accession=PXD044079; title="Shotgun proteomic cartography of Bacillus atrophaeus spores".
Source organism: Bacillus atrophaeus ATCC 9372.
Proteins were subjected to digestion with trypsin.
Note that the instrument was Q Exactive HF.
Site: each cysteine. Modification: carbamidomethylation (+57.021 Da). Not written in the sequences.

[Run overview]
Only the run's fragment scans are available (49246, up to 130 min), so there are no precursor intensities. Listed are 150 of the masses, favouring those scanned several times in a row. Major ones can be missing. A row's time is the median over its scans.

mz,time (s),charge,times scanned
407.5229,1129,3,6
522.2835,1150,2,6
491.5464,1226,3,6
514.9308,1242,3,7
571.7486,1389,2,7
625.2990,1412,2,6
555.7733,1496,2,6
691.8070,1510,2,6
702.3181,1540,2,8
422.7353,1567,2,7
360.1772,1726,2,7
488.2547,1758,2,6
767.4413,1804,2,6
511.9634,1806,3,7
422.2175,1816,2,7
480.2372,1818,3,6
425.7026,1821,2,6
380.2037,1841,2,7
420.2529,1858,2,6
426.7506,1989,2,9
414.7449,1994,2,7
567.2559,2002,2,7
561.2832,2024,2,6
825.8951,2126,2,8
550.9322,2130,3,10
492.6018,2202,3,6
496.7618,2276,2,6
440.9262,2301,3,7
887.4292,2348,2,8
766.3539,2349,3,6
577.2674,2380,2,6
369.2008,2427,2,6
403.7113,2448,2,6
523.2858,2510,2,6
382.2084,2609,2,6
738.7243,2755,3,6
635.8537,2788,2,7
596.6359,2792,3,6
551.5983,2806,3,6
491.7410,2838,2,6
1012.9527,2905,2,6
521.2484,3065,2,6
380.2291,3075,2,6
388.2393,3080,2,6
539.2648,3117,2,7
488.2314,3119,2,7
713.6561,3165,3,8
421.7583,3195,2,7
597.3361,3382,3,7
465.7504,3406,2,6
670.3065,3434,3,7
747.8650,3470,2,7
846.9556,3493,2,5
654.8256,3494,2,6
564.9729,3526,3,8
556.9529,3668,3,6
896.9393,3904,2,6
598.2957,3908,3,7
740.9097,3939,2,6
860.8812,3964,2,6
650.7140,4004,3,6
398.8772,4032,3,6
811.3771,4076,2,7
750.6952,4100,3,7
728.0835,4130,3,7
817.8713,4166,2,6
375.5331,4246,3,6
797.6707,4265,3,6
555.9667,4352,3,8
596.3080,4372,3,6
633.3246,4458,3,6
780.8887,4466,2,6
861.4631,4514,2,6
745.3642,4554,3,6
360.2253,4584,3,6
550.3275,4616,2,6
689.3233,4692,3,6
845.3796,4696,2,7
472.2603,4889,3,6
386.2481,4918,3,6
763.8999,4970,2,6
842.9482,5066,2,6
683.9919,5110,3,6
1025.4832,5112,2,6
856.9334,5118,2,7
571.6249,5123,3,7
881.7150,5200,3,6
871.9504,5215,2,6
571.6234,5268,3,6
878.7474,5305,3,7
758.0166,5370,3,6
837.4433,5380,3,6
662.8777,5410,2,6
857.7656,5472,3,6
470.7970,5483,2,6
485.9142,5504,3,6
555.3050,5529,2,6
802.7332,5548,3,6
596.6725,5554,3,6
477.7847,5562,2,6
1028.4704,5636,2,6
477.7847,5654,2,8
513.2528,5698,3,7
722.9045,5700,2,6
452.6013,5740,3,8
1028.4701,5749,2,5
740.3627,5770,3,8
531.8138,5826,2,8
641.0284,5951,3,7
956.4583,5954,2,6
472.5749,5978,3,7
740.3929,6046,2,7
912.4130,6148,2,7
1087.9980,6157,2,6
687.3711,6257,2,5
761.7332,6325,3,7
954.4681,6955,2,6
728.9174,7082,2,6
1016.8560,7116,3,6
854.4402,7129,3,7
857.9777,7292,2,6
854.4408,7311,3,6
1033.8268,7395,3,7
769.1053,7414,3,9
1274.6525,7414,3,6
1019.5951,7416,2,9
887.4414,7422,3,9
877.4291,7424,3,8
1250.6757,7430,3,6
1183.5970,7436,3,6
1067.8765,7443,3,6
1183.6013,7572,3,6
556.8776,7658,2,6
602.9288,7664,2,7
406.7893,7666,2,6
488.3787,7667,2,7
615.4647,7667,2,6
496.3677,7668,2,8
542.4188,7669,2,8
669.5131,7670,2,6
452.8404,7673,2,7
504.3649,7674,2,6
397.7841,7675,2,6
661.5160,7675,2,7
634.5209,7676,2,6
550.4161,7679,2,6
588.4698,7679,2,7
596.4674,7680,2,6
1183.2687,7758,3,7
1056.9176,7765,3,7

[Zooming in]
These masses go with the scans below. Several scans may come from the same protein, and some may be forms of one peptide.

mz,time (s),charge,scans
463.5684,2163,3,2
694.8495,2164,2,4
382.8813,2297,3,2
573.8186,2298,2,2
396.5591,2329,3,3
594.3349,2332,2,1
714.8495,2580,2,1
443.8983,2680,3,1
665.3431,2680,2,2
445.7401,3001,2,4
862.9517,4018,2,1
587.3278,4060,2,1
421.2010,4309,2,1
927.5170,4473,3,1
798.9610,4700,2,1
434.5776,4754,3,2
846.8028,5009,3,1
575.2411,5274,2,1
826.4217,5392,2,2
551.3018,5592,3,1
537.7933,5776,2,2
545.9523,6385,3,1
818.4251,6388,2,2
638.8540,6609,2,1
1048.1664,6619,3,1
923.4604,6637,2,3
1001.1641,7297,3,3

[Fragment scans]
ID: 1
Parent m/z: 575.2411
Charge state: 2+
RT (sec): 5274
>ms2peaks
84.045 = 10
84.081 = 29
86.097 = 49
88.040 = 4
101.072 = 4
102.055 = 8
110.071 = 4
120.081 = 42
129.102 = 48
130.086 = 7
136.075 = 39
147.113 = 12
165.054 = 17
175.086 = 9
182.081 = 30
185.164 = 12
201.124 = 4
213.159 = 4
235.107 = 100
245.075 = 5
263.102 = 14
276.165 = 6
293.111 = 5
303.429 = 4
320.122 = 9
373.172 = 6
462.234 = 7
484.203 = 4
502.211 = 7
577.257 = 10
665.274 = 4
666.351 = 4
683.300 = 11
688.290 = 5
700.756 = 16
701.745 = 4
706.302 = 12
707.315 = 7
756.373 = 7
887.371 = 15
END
Leading candidate: DFGFKEDEY
Est. probability: 70%
Protein: GTPase Era (era, A0ABM5LYY4), if the peptide is right
Fragment annotation: 182.081 y1, 887.371 y7, 263.102 b2, 320.122 b3, 293.111 y2-H2O, 665.274 y5-H2O, 88.040 a1, 235.107 a2, 245.075 int. ED, 373.172 int. KED, 462.234 int. GFKE, 502.211 int. KEDE, 84.045 immonium E-H2O, 84.081 immonium K-NH3, 102.055 immonium E, 120.081 immonium F, 136.075 immonium Y

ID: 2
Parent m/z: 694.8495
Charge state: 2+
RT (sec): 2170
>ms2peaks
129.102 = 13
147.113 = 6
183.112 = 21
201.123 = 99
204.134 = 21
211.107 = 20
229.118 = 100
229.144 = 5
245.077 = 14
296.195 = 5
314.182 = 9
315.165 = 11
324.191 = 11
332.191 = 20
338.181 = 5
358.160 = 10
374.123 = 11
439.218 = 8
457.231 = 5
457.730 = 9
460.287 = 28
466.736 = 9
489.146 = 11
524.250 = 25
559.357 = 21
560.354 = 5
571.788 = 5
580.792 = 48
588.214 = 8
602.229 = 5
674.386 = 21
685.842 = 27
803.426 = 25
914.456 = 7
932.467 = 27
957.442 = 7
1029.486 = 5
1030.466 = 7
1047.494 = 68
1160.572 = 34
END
Leading candidate: EVIDEEDVKQGK
Est. probability: 99%
Protein: Metalloprotease (BATR1942_06230, A0ABM5LWT2)
Fragment annotation: 147.113 y1, 204.134 y2, 332.191 y3, 460.287 y4, 559.357 y5, 674.386 y6, 803.426 y7, 932.467 y8, 466.736 y8(2+), 1047.494 y9, 524.250 y9(2+), 1160.572 y10, 580.792 y10(2+), 229.118 b2, 457.231 b4, 129.102 y1-H2O, 314.182 y3-H2O, 315.165 y3-NH3, 914.456 y8-H2O, 457.730 y8-H2O(2+), 1029.486 y9-H2O, 1030.466 y9-NH3, 571.788 y10-H2O(2+), 211.107 b2-H2O, 324.191 b3-H2O, 439.218 b4-H2O, 201.123 a2, 685.842 precursor-H2O(2+), 245.077 int. DE, 358.160 int. IDE, 489.146 int. DEED

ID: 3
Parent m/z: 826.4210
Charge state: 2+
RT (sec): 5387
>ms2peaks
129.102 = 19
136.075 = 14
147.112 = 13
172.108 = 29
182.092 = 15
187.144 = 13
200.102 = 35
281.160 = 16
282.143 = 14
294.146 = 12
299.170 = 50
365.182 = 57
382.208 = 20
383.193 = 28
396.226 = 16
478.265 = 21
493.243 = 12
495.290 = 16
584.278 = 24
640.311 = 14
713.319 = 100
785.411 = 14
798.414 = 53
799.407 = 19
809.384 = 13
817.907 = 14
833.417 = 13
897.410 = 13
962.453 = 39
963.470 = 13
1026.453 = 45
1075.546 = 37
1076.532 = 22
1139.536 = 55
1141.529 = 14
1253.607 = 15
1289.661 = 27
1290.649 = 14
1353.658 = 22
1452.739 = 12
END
Leading candidate: QAVTIIEEQFQAM(ox)K
Est. probability: 99%
Protein: Metalloprotease (BATR1942_06230, A0ABM5LWT2)
Fragment annotation: 147.112 y1, 294.146 y2, 365.182 y3, 493.243 y4, 640.311 y5, 897.410 y7, 1026.453 y8, 1139.536 y9, 1353.658 y11, 1452.739 y12, 200.102 b2, 299.170 b3, 129.102 y1-H2O, 833.417 y7-CH4SO, 962.453 y8-CH4SO, 1289.661 y11-CH4SO, 182.092 b2-H2O, 281.160 b3-H2O, 282.143 b3-NH3, 382.208 b4-H2O, 383.193 b4-NH3, 495.290 b5-H2O, 172.108 a2, 817.907 precursor-NH3(2+)

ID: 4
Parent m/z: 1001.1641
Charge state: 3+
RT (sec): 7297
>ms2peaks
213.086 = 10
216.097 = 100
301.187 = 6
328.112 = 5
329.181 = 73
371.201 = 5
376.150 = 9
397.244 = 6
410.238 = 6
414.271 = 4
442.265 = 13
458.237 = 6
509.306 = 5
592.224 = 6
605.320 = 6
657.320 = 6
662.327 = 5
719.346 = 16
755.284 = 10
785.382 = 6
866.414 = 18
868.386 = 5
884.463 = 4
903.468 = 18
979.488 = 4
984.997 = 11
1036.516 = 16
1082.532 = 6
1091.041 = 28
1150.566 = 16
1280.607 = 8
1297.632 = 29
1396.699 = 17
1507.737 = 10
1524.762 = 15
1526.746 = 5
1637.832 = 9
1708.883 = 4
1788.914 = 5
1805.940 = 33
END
Leading candidate: TNIIYTDPDYPALQVFNGLFGGFSHSK
Est. probability: 99%
Protein: Metalloprotease (BATR1942_06230, A0ABM5LWT2)
Fragment annotation: 371.201 y3, 458.237 y4, 662.327 y6, 719.346 y7, 866.414 y8, 979.488 y9, 1036.516 y10, 1150.566 y11, 1297.632 y12, 1396.699 y13, 1524.762 y14, 1637.832 y15, 1708.883 y16, 1805.940 y17, 903.468 y17(2+), 984.997 y18(2+), 1091.041 y20(2+), 1280.607 y23(2+), 216.097 b2, 329.181 b3, 442.265 b4, 605.320 b5, 1507.737 y14-NH3, 1788.914 y17-NH3, 1082.532 y20-NH3(2+), 301.187 a3, 414.271 a4, 213.086 int. DP, 328.112 int. DPD, 376.150 int. PDY, 410.238 int. PALQ, 509.306 int. PALQV, 657.320 int. PDYPAL

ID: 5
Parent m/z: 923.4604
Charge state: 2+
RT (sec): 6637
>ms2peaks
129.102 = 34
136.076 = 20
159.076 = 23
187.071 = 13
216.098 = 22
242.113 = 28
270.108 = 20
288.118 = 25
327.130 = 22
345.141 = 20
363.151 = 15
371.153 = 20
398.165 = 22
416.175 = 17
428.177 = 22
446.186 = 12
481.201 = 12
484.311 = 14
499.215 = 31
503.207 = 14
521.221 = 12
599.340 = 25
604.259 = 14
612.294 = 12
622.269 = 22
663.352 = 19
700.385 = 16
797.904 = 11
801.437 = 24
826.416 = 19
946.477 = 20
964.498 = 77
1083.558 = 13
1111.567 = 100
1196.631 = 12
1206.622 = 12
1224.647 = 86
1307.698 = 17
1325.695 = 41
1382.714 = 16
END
Leading candidate: KIELDTTYFLTGTEGAS
Est. probability: 99%
Protein: Metalloprotease (BATR1942_06230, A0ABM5LWT2)
Fragment annotation: 363.151 y4, 521.221 y6, 622.269 y7, 484.311 b4, 599.340 b5, 700.385 b6, 801.437 b7, 964.498 b8, 1111.567 b9, 1224.647 b10, 1325.695 b11, 663.352 b11(2+), 1382.714 b12, 159.076 y2-H2O, 216.098 y3-H2O, 345.141 y4-H2O, 446.186 y5-H2O, 503.207 y6-H2O, 604.259 y7-H2O, 946.477 b8-H2O, 1307.698 b11-H2O, 797.904 b14-H2O(2+), 826.416 b15-H2O(2+), 187.071 int. EG, 270.108 int. GTE-H2O, 288.118 int. GTE, 136.076 immonium Y

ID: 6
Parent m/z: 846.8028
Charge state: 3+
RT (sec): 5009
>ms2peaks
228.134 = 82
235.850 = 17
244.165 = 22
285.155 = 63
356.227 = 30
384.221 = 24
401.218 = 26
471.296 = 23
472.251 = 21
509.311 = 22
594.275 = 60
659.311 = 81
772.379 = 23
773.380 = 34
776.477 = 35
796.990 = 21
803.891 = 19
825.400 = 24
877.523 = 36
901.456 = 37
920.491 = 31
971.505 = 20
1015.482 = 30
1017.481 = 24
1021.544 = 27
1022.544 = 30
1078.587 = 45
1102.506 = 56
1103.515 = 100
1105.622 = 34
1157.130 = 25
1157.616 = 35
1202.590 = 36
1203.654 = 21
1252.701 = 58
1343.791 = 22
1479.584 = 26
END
Leading candidate: VQGVLTTGTSQTIFIDTPGIHKPK
Est. probability: 90%
Protein: GTPase Era (era, A0ABM5LYY4)
Fragment annotation: 244.165 y2, 776.477 y7, 877.523 y8, 1105.622 y10, 1252.701 y11, 920.491 y17(2+), 1021.544 y19(2+), 228.134 b2, 285.155 b3, 384.221 b4, 356.227 a4

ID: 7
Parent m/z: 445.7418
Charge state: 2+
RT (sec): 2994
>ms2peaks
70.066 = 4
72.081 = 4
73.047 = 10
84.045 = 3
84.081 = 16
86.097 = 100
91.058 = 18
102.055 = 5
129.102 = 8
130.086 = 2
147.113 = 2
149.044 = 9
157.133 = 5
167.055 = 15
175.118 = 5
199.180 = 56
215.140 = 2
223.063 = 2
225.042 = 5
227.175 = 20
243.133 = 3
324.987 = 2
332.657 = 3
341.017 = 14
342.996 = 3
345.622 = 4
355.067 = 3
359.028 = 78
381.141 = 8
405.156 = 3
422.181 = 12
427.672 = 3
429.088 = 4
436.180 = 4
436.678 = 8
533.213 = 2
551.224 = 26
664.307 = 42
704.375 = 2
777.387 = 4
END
Leading candidate: LLIECSR
Est. probability: 99%
Protein: Spore coat protein (Insoluble fraction) (BATR1942_03525, A0ABM5LV10)
Fragment annotation: 175.118 y1, 422.181 y3, 551.224 y4, 664.307 y5, 332.657 y5(2+), 777.387 y6, 227.175 b2, 405.156 y3-NH3, 533.213 y4-H2O, 199.180 a2, 215.140 int. IE-CO, 243.133 int. IE, 84.045 immonium E-H2O, 86.097 immonium L/I, 102.055 immonium E

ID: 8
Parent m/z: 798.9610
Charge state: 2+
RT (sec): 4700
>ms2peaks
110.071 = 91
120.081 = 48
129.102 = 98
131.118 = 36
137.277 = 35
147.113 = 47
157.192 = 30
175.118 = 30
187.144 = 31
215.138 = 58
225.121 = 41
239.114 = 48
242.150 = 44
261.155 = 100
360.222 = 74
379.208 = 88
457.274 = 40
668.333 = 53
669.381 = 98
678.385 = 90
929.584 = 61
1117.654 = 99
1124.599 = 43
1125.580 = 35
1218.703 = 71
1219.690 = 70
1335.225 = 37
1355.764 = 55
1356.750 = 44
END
Leading candidate: LQHTSTPVFLIVNK
Est. probability: 99%
Protein: GTPase Era (era, A0ABM5LYY4)
Fragment annotation: 147.113 y1, 261.155 y2, 360.222 y3, 929.584 y8, 1117.654 y10, 1218.703 y11, 1355.764 y12, 678.385 y12(2+), 242.150 b2, 379.208 b3, 668.333 b6, 1124.599 b10, 129.102 y1-H2O, 669.381 y12-H2O(2+), 225.121 b2-NH3, 1219.690 b11-H2O, 239.114 int. HT, 110.071 immonium H, 120.081 immonium F

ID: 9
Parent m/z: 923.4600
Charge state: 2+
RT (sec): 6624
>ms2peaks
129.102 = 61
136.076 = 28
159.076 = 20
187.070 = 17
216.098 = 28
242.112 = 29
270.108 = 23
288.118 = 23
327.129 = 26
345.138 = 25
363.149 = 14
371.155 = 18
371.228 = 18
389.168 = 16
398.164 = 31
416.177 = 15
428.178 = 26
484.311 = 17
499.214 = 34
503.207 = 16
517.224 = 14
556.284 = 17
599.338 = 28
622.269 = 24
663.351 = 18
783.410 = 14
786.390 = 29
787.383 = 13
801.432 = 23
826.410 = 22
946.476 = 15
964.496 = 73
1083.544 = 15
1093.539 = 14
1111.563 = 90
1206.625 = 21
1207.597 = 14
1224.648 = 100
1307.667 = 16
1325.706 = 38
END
The same precursor as scan 5 and at about the same time. Recurring here: scan 5's b7, b8, b9, b10, b11, b11(2+), y4 and y7.
Leading candidate: KIELDTTYFLTGTEGAS
Est. probability: 99%
Protein: Metalloprotease (BATR1942_06230, A0ABM5LWT2)
Fragment annotation: 363.149 y4, 622.269 y7, 371.228 b3, 484.311 b4, 599.338 b5, 801.432 b7, 964.496 b8, 1111.563 b9, 556.284 b9(2+), 1224.648 b10, 1325.706 b11, 663.351 b11(2+), 159.076 y2-H2O, 216.098 y3-H2O, 345.138 y4-H2O, 503.207 y6-H2O, 946.476 b8-H2O, 826.410 b15-H2O(2+), 187.070 int. EG, 270.108 int. GTE-H2O, 288.118 int. GTE, 389.168 int. TGTE, 136.076 immonium Y

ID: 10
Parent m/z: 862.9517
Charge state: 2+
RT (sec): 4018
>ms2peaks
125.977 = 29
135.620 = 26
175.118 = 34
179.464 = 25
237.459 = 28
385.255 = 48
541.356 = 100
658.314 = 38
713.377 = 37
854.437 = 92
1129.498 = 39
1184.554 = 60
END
Leading candidate: GIETYFKTEDRPLR
Est. probability: 90%
Protein: Metalloprotease (BATR1942_06230, A0ABM5LWT2)
Fragment annotation: 175.118 y1, 385.255 y3, 541.356 y4, 713.377 y11(2+), 1184.554 b10, 854.437 precursor-NH3(2+)

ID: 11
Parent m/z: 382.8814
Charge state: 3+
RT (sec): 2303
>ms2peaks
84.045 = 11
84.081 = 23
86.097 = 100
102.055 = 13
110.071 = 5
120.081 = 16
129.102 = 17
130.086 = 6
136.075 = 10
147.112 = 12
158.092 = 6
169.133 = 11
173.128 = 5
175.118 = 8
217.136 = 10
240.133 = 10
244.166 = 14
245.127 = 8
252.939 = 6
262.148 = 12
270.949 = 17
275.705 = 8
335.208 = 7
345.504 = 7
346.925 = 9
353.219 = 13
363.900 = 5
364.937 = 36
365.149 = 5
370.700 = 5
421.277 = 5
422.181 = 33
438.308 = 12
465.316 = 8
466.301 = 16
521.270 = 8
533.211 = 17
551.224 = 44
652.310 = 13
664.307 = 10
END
Against scan 7, the neutral mass is about 256.15 Da heavier. Shared peaks include that scan's y1, y3, y4 and y5.
Leading candidate: QKLLIECSR
Est. probability: 99%
Protein: Spore coat protein (Insoluble fraction) (BATR1942_03525, A0ABM5LV10)
Fragment annotation: 175.118 y1, 262.148 y2, 422.181 y3, 551.224 y4, 664.307 y5, 158.092 y1-NH3, 533.211 y4-H2O, 240.133 b2-NH3, 120.081 b2-H2O(2+), 353.219 b3-NH3, 465.316 b4-H2O, 466.301 b4-NH3, 84.045 immonium E-H2O, 84.081 immonium K-NH3, 86.097 immonium L/I, 102.055 immonium E

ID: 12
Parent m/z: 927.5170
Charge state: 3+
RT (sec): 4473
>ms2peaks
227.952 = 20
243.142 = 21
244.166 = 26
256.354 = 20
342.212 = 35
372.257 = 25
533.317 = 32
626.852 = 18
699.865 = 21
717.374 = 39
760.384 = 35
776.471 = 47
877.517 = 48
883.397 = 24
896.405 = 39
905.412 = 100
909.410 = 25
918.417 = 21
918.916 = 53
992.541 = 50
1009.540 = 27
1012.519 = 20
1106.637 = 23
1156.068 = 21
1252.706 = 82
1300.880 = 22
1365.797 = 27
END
Compared with scan 6, this peptide measures about 242.14 Da heavier. Shared peaks include scan 6's y2, y7, y8 and y11.
Leading candidate: NKVQGVLTTGTSQTIFIDTPGIHKPK
Est. probability: 90%
Protein: GTPase Era (era, A0ABM5LYY4)
Fragment annotation: 244.166 y2, 372.257 y3, 776.471 y7, 877.517 y8, 992.541 y9, 1252.706 y11, 626.852 y11(2+), 1365.797 y12, 243.142 b2, 342.212 b3, 1012.519 y19-H2O(2+), 699.865 b14-NH3(2+), 533.317 int. PGIHK

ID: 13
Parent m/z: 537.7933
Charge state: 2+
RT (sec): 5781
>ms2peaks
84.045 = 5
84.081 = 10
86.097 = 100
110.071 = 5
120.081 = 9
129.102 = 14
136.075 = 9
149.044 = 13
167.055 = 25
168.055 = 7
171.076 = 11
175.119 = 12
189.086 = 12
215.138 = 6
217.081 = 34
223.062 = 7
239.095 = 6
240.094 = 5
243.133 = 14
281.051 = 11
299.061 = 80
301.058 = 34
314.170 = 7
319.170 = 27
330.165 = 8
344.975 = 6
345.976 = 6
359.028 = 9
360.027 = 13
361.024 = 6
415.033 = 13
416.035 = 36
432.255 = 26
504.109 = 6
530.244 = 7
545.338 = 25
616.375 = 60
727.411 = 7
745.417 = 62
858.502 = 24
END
Leading candidate: TDIEALLGSR
Est. probability: 99%
Protein: GTPase Era (era, A0ABM5LYY4)
Fragment annotation: 175.119 y1, 319.170 y3, 432.255 y4, 545.338 y5, 616.375 y6, 745.417 y7, 858.502 y8, 217.081 b2, 330.165 b3, 530.244 b5, 727.411 y7-H2O, 189.086 a2, 215.138 int. IE-CO, 243.133 int. IE, 314.170 int. IEA, 84.045 immonium E-H2O, 86.097 immonium L/I

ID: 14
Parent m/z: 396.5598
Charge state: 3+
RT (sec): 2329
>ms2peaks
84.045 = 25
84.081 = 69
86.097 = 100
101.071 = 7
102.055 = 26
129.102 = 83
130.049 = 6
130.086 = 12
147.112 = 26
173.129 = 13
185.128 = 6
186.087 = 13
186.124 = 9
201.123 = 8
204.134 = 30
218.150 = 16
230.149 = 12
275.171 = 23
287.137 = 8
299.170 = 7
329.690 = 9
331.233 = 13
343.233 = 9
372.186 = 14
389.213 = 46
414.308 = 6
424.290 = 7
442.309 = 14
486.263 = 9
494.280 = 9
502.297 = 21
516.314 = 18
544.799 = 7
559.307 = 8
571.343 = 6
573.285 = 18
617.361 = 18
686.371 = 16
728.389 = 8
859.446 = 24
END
Leading candidate: VTKEDIINAGK
Est. probability: 99%
Protein: Metalloprotease (BATR1942_06230, A0ABM5LWT2)
Fragment annotation: 147.112 y1, 204.134 y2, 275.171 y3, 389.213 y4, 502.297 y5, 859.446 y8, 494.280 y9(2+), 544.799 y10(2+), 201.123 b2, 573.285 b5, 686.371 b6, 129.102 y1-H2O, 130.086 y1-NH3, 186.124 y2-H2O, 372.186 y4-NH3, 173.129 a2, 186.087 int. NA, 230.149 int. TK, 299.170 int. INA, 84.045 immonium E-H2O, 84.081 immonium K-NH3, 86.097 immonium L/I, 102.055 immonium E

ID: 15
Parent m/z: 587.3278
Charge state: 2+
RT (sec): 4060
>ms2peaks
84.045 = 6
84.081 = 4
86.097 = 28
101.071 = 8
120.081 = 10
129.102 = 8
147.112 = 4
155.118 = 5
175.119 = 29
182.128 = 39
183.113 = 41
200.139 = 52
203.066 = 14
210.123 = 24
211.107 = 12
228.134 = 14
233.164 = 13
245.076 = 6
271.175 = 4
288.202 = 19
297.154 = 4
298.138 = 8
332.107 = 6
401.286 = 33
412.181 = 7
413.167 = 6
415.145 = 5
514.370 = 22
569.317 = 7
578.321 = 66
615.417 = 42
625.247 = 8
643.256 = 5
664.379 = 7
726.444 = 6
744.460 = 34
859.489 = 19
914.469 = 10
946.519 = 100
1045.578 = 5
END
Leading candidate: QVSDETIIIR
Est. probability: 99%
Protein: Spore coat protein (Insoluble fraction) (BATR1942_03525, A0ABM5LV10)
Fragment annotation: 175.119 y1, 288.202 y2, 401.286 y3, 514.370 y4, 615.417 y5, 744.460 y6, 859.489 y7, 946.519 y8, 1045.578 y9, 228.134 b2, 271.175 y2-NH3, 726.444 y6-H2O, 210.123 b2-H2O, 211.107 b2-NH3, 297.154 b3-H2O, 298.138 b3-NH3, 412.181 b4-H2O, 413.167 b4-NH3, 643.256 b6-NH3, 101.071 a1, 200.139 a2, 578.321 precursor-H2O(2+), 203.066 int. SD, 245.076 int. DE, 332.107 int. SDE, 84.045 immonium E-H2O, 86.097 immonium L/I

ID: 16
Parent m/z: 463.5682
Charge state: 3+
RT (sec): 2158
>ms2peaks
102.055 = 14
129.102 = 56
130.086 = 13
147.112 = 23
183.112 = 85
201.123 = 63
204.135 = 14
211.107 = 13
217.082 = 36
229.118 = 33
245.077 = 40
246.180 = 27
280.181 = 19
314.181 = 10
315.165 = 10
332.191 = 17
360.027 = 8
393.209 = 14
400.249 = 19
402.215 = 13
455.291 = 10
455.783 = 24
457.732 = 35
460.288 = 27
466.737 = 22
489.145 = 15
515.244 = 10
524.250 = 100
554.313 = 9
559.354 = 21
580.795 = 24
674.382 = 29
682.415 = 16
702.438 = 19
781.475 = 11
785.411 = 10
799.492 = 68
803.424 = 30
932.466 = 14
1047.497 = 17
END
Same neutral mass as scan 2, at another charge and at about the same time. Shared peaks include scan 2's y5, y6, y7, y8, y8(2+), y9, y9(2+) and y10(2+).
Leading candidate: EVIDEEDVKQGK
Est. probability: 99%
Protein: Metalloprotease (BATR1942_06230, A0ABM5LWT2)
Fragment annotation: 147.112 y1, 204.135 y2, 332.191 y3, 460.288 y4, 559.354 y5, 280.181 y5(2+), 674.382 y6, 803.424 y7, 402.215 y7(2+), 932.466 y8, 466.737 y8(2+), 1047.497 y9, 524.250 y9(2+), 580.795 y10(2+), 229.118 b2, 129.102 y1-H2O, 130.086 y1-NH3, 314.181 y3-H2O, 315.165 y3-NH3, 785.411 y7-H2O, 393.209 y7-H2O(2+), 457.732 y8-H2O(2+), 515.244 y9-H2O(2+), 211.107 b2-H2O, 102.055 a1, 201.123 a2, 217.082 int. DE-CO, 245.077 int. DE, 489.145 int. DEED
Probable co-eluting peptide: KPTLIEVK/2 at m/z 464.30, with 246.180 y2, 682.415 b6, 702.438 y6, 781.475 b7, 799.492 y7

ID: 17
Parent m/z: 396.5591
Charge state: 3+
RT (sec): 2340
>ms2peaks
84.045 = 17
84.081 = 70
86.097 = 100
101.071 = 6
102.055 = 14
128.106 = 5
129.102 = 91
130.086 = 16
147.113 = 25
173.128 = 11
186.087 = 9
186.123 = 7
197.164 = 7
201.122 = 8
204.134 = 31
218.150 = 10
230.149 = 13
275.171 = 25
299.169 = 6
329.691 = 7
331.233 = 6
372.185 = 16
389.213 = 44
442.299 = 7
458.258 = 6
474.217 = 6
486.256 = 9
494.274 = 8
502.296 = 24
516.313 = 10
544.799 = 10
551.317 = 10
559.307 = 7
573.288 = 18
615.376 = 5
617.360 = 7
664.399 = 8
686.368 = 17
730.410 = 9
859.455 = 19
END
The same precursor as scan 14 and at about the same time. Recurring here: that scan's y1, y2, y3, y4, y5, y8, y9(2+) and y10(2+).
Leading candidate: VTKEDIINAGK
Est. probability: 99%
Protein: Metalloprotease (BATR1942_06230, A0ABM5LWT2)
Fragment annotation: 147.113 y1, 204.134 y2, 275.171 y3, 389.213 y4, 502.296 y5, 615.376 y6, 730.410 y7, 859.455 y8, 494.274 y9(2+), 544.799 y10(2+), 201.122 b2, 458.258 b4, 573.288 b5, 686.368 b6, 129.102 y1-H2O, 130.086 y1-NH3, 186.123 y2-H2O, 372.185 y4-NH3, 173.128 a2, 186.087 int. NA, 230.149 int. TK, 299.169 int. INA, 474.217 int. TKED, 486.256 int. KEDI, 84.045 immonium E-H2O, 84.081 immonium K-NH3, 86.097 immonium L/I, 102.055 immonium E

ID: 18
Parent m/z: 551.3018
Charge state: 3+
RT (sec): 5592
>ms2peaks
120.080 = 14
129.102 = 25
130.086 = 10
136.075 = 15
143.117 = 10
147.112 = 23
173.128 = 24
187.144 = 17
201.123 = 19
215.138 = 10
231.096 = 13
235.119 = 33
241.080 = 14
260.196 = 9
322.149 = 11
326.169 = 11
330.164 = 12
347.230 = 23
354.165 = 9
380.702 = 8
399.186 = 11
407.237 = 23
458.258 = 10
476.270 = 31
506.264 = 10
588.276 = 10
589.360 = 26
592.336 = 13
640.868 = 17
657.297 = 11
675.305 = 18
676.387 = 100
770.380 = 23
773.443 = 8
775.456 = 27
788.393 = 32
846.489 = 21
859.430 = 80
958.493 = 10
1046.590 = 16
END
Leading candidate: EEIPHSIAVSIESIK
Est. probability: 99%
Protein: GTPase Era (era, A0ABM5LYY4)
Fragment annotation: 147.112 y1, 260.196 y2, 347.230 y3, 476.270 y4, 589.360 y5, 676.387 y6, 775.456 y7, 846.489 y8, 592.336 y11(2+), 640.868 y12(2+), 129.102 y1-H2O, 130.086 y1-NH3, 458.258 y4-H2O, 241.080 b2-H2O, 354.165 b3-H2O, 588.276 b5-H2O, 675.305 b6-H2O, 788.393 b7-H2O, 859.430 b8-H2O, 958.493 b9-H2O, 231.096 a2, 173.128 int. SI-CO, 201.123 int. SI, 235.119 int. PH, 322.149 int. PHS, 330.164 int. SIE

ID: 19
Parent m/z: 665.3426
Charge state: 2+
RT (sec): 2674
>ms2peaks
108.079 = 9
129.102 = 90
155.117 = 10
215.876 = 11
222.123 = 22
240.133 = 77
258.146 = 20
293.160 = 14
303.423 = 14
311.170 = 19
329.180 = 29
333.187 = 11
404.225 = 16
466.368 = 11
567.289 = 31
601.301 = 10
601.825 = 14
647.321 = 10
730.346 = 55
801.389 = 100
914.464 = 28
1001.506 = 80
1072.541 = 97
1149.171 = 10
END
Leading candidate: EKASLAYYAASR
Est. probability: 99%
Protein: Metalloprotease (BATR1942_06230, A0ABM5LWT2)
Fragment annotation: 333.187 y3, 404.225 y4, 567.289 y5, 730.346 y6, 801.389 y7, 914.464 y8, 1001.506 y9, 1072.541 y10, 258.146 b2, 329.180 b3, 240.133 b2-H2O, 311.170 b3-H2O

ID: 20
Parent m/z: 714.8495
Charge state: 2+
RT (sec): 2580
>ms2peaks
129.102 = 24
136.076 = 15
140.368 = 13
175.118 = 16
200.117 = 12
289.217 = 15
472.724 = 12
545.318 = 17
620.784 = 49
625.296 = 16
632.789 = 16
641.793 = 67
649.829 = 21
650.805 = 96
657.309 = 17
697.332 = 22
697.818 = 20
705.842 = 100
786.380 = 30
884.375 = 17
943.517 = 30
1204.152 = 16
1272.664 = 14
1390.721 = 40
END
Leading candidate: unidentified

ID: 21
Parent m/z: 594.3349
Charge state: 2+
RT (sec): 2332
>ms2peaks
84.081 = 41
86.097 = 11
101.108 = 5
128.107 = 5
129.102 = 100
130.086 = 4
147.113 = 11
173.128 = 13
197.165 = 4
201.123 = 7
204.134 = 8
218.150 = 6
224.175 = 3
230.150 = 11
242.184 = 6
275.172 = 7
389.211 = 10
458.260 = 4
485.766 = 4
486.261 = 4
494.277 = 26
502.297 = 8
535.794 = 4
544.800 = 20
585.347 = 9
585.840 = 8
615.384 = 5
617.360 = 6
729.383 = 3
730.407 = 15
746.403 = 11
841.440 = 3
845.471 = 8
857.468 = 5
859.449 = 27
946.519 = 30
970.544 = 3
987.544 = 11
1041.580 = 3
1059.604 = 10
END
Same neutral mass as scan 17, at another charge and at about the same time. Recurring here: that scan's y3, y4, y5, y6, y7, y8, y9(2+) and y10(2+).
Leading candidate: VTKEDIINAGK
Est. probability: 99%
Protein: Metalloprotease (BATR1942_06230, A0ABM5LWT2)
Fragment annotation: 147.113 y1, 204.134 y2, 275.172 y3, 389.211 y4, 502.297 y5, 615.384 y6, 730.407 y7, 859.449 y8, 987.544 y9, 494.277 y9(2+), 544.800 y10(2+), 201.123 b2, 458.260 b4, 129.102 y1-H2O, 130.086 y1-NH3, 841.440 y8-H2O, 485.766 y9-NH3(2+), 535.794 y10-H2O(2+), 173.128 a2, 230.150 int. TK, 84.081 immonium K-NH3, 86.097 immonium L/I, 101.108 immonium K
Probable co-eluting peptide: KLTVETGQLAK/2 at m/z 594.35, with 218.150 y2, 242.184 b2, 617.360 y6, 746.403 y7, 845.471 y8, 857.468 b8, 946.519 y9, 1059.604 y10

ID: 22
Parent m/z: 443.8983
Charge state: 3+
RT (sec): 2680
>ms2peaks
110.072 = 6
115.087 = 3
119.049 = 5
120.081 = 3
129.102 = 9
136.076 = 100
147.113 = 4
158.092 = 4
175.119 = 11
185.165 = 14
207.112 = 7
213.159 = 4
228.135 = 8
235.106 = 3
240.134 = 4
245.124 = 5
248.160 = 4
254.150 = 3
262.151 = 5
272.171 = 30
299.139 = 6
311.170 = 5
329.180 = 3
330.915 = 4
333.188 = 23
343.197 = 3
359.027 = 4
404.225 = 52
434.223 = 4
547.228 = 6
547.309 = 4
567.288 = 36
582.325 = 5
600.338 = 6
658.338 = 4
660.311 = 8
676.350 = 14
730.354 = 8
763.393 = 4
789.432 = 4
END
The same neutral mass as scan 19, at another charge and at about the same time. Recurring here: that scan's b3, y3, y4, y5 and y6.
Leading candidate: EKASLAYYAASR
Est. probability: 99%
Protein: Metalloprotease (BATR1942_06230, A0ABM5LWT2)
Fragment annotation: 175.119 y1, 262.151 y2, 333.188 y3, 404.225 y4, 567.288 y5, 730.354 y6, 329.180 b3, 600.338 b6, 763.393 b7, 158.092 y1-NH3, 245.124 y2-NH3, 240.134 b2-H2O, 311.170 b3-H2O, 582.325 b6-H2O, 207.112 int. AY-CO, 235.106 int. AY, 343.197 int. ASLA, 136.076 immonium Y
Probable co-eluting peptide: VIEIGETK/2 at m/z 444.76, with 147.113 y1, 213.159 b2, 248.160 y2, 434.223 y4, 547.309 y5, 676.350 y6, 789.432 y7

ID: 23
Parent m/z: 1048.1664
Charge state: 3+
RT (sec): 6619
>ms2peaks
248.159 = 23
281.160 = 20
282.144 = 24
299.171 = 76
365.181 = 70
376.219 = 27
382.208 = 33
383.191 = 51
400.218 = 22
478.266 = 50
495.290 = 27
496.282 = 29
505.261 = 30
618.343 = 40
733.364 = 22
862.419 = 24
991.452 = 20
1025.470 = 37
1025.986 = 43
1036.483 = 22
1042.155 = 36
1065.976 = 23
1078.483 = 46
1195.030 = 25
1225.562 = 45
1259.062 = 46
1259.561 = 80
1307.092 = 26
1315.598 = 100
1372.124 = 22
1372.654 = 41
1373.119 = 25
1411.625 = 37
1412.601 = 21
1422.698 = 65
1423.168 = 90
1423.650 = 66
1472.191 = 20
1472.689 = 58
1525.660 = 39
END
Leading candidate: QAVTIIEEQFQAMKNGEFSEEDIEQTK
Est. probability: 99%
Protein: Metalloprotease (BATR1942_06230, A0ABM5LWT2)
Fragment annotation: 248.159 y2, 376.219 y3, 505.261 y4, 618.343 y5, 733.364 y6, 862.419 y7, 991.452 y8, 1078.483 y9, 1225.562 y10, 1411.625 y12, 1525.660 y13, 1065.976 y18(2+), 1259.062 y21(2+), 1315.598 y22(2+), 1372.124 y23(2+), 1472.191 y25(2+), 299.171 b3, 400.218 b4, 1307.092 y22-NH3(2+), 281.160 b3-H2O, 282.144 b3-NH3, 382.208 b4-H2O, 383.191 b4-NH3, 495.290 b5-H2O, 496.282 b5-NH3, 1472.689 b13-NH3, 1042.155 precursor-H2O(3+), 1259.561 y21(2+) 13C

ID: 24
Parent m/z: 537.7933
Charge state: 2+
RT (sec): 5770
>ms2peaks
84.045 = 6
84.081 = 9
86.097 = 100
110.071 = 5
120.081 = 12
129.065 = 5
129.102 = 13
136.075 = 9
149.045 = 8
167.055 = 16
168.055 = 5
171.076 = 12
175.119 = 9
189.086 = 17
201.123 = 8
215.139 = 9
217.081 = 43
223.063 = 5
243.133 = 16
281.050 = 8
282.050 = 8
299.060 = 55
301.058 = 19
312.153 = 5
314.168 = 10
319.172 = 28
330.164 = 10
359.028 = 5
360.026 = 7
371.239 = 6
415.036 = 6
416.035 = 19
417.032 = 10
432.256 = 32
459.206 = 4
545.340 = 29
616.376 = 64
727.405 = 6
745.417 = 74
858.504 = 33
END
Same precursor as scan 13 and at about the same time. Recurring here: scan 13's b3, y1, y3, y4, y5, y6, y7 and y8.
Leading candidate: TDIEALLGSR
Est. probability: 99%
Protein: GTPase Era (era, A0ABM5LYY4)
Fragment annotation: 175.119 y1, 319.172 y3, 432.256 y4, 545.340 y5, 616.376 y6, 745.417 y7, 858.504 y8, 217.081 b2, 330.164 b3, 459.206 b4, 727.405 y7-H2O, 312.153 b3-H2O, 189.086 a2, 215.139 int. IE-CO, 243.133 int. IE, 314.168 int. IEA, 84.045 immonium E-H2O, 86.097 immonium L/I

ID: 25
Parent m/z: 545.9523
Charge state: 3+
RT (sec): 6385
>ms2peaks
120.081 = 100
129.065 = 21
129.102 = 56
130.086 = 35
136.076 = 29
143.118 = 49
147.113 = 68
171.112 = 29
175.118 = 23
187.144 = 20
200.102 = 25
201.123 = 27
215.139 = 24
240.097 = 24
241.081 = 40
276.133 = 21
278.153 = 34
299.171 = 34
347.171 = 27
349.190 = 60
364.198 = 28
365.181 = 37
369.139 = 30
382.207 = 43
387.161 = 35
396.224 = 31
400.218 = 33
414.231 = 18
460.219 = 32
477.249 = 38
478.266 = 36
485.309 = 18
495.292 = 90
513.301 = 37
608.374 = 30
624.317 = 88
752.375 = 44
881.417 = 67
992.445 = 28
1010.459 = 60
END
Compared with scan 3, this peptide measures about 15.99 Da lighter. Shared peaks include scan 3's b2, b3 and y1. Moved by the same mass: that scan's y2 to 278.153, y3 to 349.190, y4 to 477.249, y5 to 624.317, y7 to 881.417.
Leading candidate: QAVTIIEEQFQAMK
Est. probability: 99%
Protein: Metalloprotease (BATR1942_06230, A0ABM5LWT2)
Fragment annotation: 147.113 y1, 278.153 y2, 349.190 y3, 477.249 y4, 624.317 y5, 752.375 y6, 881.417 y7, 1010.459 y8, 200.102 b2, 299.171 b3, 400.218 b4, 513.301 b5, 129.102 y1-H2O, 130.086 y1-NH3, 460.219 y4-NH3, 992.445 y8-H2O, 382.207 b4-H2O, 495.292 b5-H2O, 608.374 b6-H2O, 485.309 a5, 143.118 int. AV-CO, 171.112 int. AV, 187.144 int. TI-CO, 201.123 int. VT, 215.139 int. TI, 276.133 int. QF, 347.171 int. FQA, 120.081 immonium F

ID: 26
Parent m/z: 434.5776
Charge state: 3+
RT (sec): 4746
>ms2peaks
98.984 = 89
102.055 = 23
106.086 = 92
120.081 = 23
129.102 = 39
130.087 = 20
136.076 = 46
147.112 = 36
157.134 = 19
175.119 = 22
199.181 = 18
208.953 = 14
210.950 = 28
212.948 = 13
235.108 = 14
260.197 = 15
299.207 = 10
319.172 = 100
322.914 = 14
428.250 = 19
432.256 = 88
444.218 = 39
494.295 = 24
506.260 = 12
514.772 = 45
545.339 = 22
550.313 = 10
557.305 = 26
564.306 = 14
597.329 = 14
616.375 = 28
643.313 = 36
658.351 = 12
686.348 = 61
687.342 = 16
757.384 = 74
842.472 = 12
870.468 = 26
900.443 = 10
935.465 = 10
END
Against scan 13, the neutral mass is about 227.14 Da heavier. Recurring here: that scan's y1, y3, y4, y5 and y6. Moved by the same mass: scan 13's b2 to 444.218 (b4 here), b3 to 557.305 (b5 here), b5 to 757.384 (b7 here).
Leading candidate: ARTDIEALLGSR
Est. probability: 99%
Protein: GTPase Era (era, A0ABM5LYY4)
Fragment annotation: 175.119 y1, 319.172 y3, 432.256 y4, 545.339 y5, 616.375 y6, 444.218 b4, 557.305 b5, 686.348 b6, 757.384 b7, 870.468 b8, 564.306 b11(2+), 658.351 a6, 842.472 a8, 102.055 immonium E

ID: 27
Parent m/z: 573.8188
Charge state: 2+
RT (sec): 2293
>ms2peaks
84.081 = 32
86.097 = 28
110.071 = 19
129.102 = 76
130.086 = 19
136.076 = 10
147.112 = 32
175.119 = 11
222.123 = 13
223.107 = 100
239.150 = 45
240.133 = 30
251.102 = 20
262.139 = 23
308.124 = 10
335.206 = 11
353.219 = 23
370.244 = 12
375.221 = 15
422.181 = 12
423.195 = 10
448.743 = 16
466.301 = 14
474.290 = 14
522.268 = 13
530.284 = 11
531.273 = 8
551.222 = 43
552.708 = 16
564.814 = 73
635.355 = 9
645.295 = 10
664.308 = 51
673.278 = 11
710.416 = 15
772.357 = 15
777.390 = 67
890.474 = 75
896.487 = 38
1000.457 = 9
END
The same neutral mass as scan 11, at another charge and at about the same time. Shared peaks include scan 11's y1, y3, y4 and y5.
Leading candidate: QKLLIECSR
Est. probability: 99%
Protein: Spore coat protein (Insoluble fraction) (BATR1942_03525, A0ABM5LV10)
Fragment annotation: 175.119 y1, 422.181 y3, 551.222 y4, 664.308 y5, 777.390 y6, 890.474 y7, 370.244 b3, 239.150 b2-H2O, 240.133 b2-NH3, 353.219 b3-NH3, 466.301 b4-NH3, 564.814 precursor-H2O(2+), 84.081 immonium K-NH3, 86.097 immonium L/I
Probable co-eluting peptide: SYGEHVVLDK/2 at m/z 573.79, with 147.112 y1, 251.102 b2, 262.139 y2, 308.124 b3, 375.221 y3, 474.290 y4, 710.416 y6, 772.357 b7, 896.487 y8

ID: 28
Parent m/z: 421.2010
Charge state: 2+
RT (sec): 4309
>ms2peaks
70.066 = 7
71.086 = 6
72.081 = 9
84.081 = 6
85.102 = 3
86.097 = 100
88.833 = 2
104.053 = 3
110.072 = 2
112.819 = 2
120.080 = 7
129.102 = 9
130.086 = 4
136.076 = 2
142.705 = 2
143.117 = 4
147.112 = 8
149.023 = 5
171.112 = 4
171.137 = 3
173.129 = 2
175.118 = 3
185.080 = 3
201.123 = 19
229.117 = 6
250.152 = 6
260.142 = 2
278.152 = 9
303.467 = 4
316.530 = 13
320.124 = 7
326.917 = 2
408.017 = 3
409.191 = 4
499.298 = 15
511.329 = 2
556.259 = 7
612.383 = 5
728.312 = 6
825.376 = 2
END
Leading candidate: LGDFMMK
Est. probability: 99%
Protein: GTPase Era (era, A0ABM5LYY4)
Fragment annotation: 147.112 y1, 278.152 y2, 409.191 y3, 556.259 y4, 728.312 y6, 171.112 b2, 129.102 y1-H2O, 130.086 y1-NH3, 260.142 y2-H2O, 143.117 a2, 320.124 int. GDF, 84.081 immonium K-NH3, 86.097 immonium L/I, 104.053 immonium M, 120.080 immonium F

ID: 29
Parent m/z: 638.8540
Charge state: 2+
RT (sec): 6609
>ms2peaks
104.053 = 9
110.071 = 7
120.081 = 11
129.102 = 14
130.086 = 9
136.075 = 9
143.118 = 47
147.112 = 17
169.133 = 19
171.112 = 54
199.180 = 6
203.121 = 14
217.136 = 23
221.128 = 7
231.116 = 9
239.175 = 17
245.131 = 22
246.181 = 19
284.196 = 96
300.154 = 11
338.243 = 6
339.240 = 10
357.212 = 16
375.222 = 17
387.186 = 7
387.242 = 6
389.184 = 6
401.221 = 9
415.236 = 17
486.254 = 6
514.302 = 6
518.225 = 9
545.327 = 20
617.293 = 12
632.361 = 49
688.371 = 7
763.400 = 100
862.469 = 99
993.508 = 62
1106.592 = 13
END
Leading candidate: GLLMVMSGIEVK
Est. probability: 99%
Protein: Metalloprotease (BATR1942_06230, A0ABM5LWT2)
Fragment annotation: 147.112 y1, 246.181 y2, 375.222 y3, 545.327 y5, 632.361 y6, 763.400 y7, 862.469 y8, 993.508 y9, 1106.592 y10, 171.112 b2, 284.196 b3, 415.236 b4, 514.302 b5, 129.102 y1-H2O, 130.086 y1-NH3, 357.212 y3-H2O, 143.118 a2, 387.242 a4, 203.121 int. MV-CO, 217.136 int. LM-CO, 231.116 int. MV, 245.131 int. LM, 300.154 int. GIE, 387.186 int. SGIE, 389.184 int. MSGI, 104.053 immonium M

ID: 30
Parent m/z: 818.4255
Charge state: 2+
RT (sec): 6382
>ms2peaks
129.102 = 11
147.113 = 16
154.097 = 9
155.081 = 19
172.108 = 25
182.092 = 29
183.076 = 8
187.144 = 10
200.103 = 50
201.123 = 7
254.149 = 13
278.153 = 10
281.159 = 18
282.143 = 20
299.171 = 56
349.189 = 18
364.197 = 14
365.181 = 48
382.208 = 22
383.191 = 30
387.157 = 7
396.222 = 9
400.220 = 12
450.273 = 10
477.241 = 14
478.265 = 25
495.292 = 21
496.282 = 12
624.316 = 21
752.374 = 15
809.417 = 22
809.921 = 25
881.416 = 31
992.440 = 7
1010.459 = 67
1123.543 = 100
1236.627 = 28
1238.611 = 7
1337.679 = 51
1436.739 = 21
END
Same neutral mass as scan 25, in a different charge state and at about the same time. The peaks in common include scan 25's b4, y1, y2, y3, y5, y6, y7 and y8.
Leading candidate: QAVTIIEEQFQAMK
Est. probability: 99%
Protein: Metalloprotease (BATR1942_06230, A0ABM5LWT2)
Fragment annotation: 147.113 y1, 278.153 y2, 349.189 y3, 624.316 y5, 752.374 y6, 881.416 y7, 1010.459 y8, 1123.543 y9, 1236.627 y10, 1337.679 y11, 1436.739 y12, 200.103 b2, 299.171 b3, 400.220 b4, 129.102 y1-H2O, 992.440 y8-H2O, 182.092 b2-H2O, 183.076 b2-NH3, 281.159 b3-H2O, 282.143 b3-NH3, 382.208 b4-H2O, 383.191 b4-NH3, 495.292 b5-H2O, 172.108 a2, 809.417 precursor-H2O(2+), 201.123 int. VT, 809.921 precursor-H2O(2+) 13C

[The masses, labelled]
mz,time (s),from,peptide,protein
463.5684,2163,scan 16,EVIDEEDVKQGK,Metalloprotease (A0ABM5LWT2)
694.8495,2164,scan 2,EVIDEEDVKQGK,Metalloprotease (A0ABM5LWT2)
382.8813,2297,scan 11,QKLLIECSR,Spore coat protein (Insoluble fraction) (A0ABM5LV10)
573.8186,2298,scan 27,QKLLIECSR,Spore coat protein (Insoluble fraction) (A0ABM5LV10)
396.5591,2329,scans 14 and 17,VTKEDIINAGK,Metalloprotease (A0ABM5LWT2)
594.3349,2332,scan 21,VTKEDIINAGK,Metalloprotease (A0ABM5LWT2)
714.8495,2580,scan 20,unassigned,-
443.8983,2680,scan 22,EKASLAYYAASR,Metalloprotease (A0ABM5LWT2)
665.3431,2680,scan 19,EKASLAYYAASR,Metalloprotease (A0ABM5LWT2)
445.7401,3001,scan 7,LLIECSR,Spore coat protein (Insoluble fraction) (A0ABM5LV10)
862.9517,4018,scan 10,GIETYFKTEDRPLR,Metalloprotease (A0ABM5LWT2)
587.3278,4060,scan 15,QVSDETIIIR,Spore coat protein (Insoluble fraction) (A0ABM5LV10)
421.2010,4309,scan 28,LGDFMMK,era
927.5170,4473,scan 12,NKVQGVLTTGTSQTIFIDTPGIHKPK,era
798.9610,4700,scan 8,LQHTSTPVFLIVNK,era
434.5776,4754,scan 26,ARTDIEALLGSR,era
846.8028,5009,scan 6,VQGVLTTGTSQTIFIDTPGIHKPK,era
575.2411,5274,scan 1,DFGFKEDEY (uncertain),"era, if the peptide is right"
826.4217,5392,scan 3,QAVTIIEEQFQAM(ox)K,Metalloprotease (A0ABM5LWT2)
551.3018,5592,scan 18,EEIPHSIAVSIESIK,era
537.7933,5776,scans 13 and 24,TDIEALLGSR,era
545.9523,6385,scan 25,QAVTIIEEQFQAMK,Metalloprotease (A0ABM5LWT2)
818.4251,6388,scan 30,QAVTIIEEQFQAMK,Metalloprotease (A0ABM5LWT2)
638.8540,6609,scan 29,GLLMVMSGIEVK,Metalloprotease (A0ABM5LWT2)
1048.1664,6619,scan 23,QAVTIIEEQFQAMKNGEFSEEDIEQTK,Metalloprotease (A0ABM5LWT2)
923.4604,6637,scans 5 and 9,KIELDTTYFLTGTEGAS,Metalloprotease (A0ABM5LWT2)
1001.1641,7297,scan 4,TNIIYTDPDYPALQVFNGLFGGFSHSK,Metalloprotease (A0ABM5LWT2)

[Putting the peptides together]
- Scans 2, 3, 4, 5, 9, 10, 14, 16, 17, 19, 21, 22, 23, 25, 29 and 30: 9 peptides of Metalloprotease (BATR1942_06230, A0ABM5LWT2). These scans cover residues 219-232, 247-258, 265-291, 298-309, 315-326, 330-356 and 399-426 of its 426 residues.
- Scans 6, 8, 12, 13, 18, 24, 26 and 28: 7 peptides of GTPase Era (era, A0ABM5LYY4). These scans cover residues 45-70, 73-79, 112-125, 207-221 and 260-271 of its 301 residues. Scan 1 may belong here too.
- Scans 7, 11, 15 and 27: 3 peptides of Spore coat protein (Insoluble fraction) (BATR1942_03525, A0ABM5LV10). These scans cover residues 60-69 and 128-136 of its 168 residues.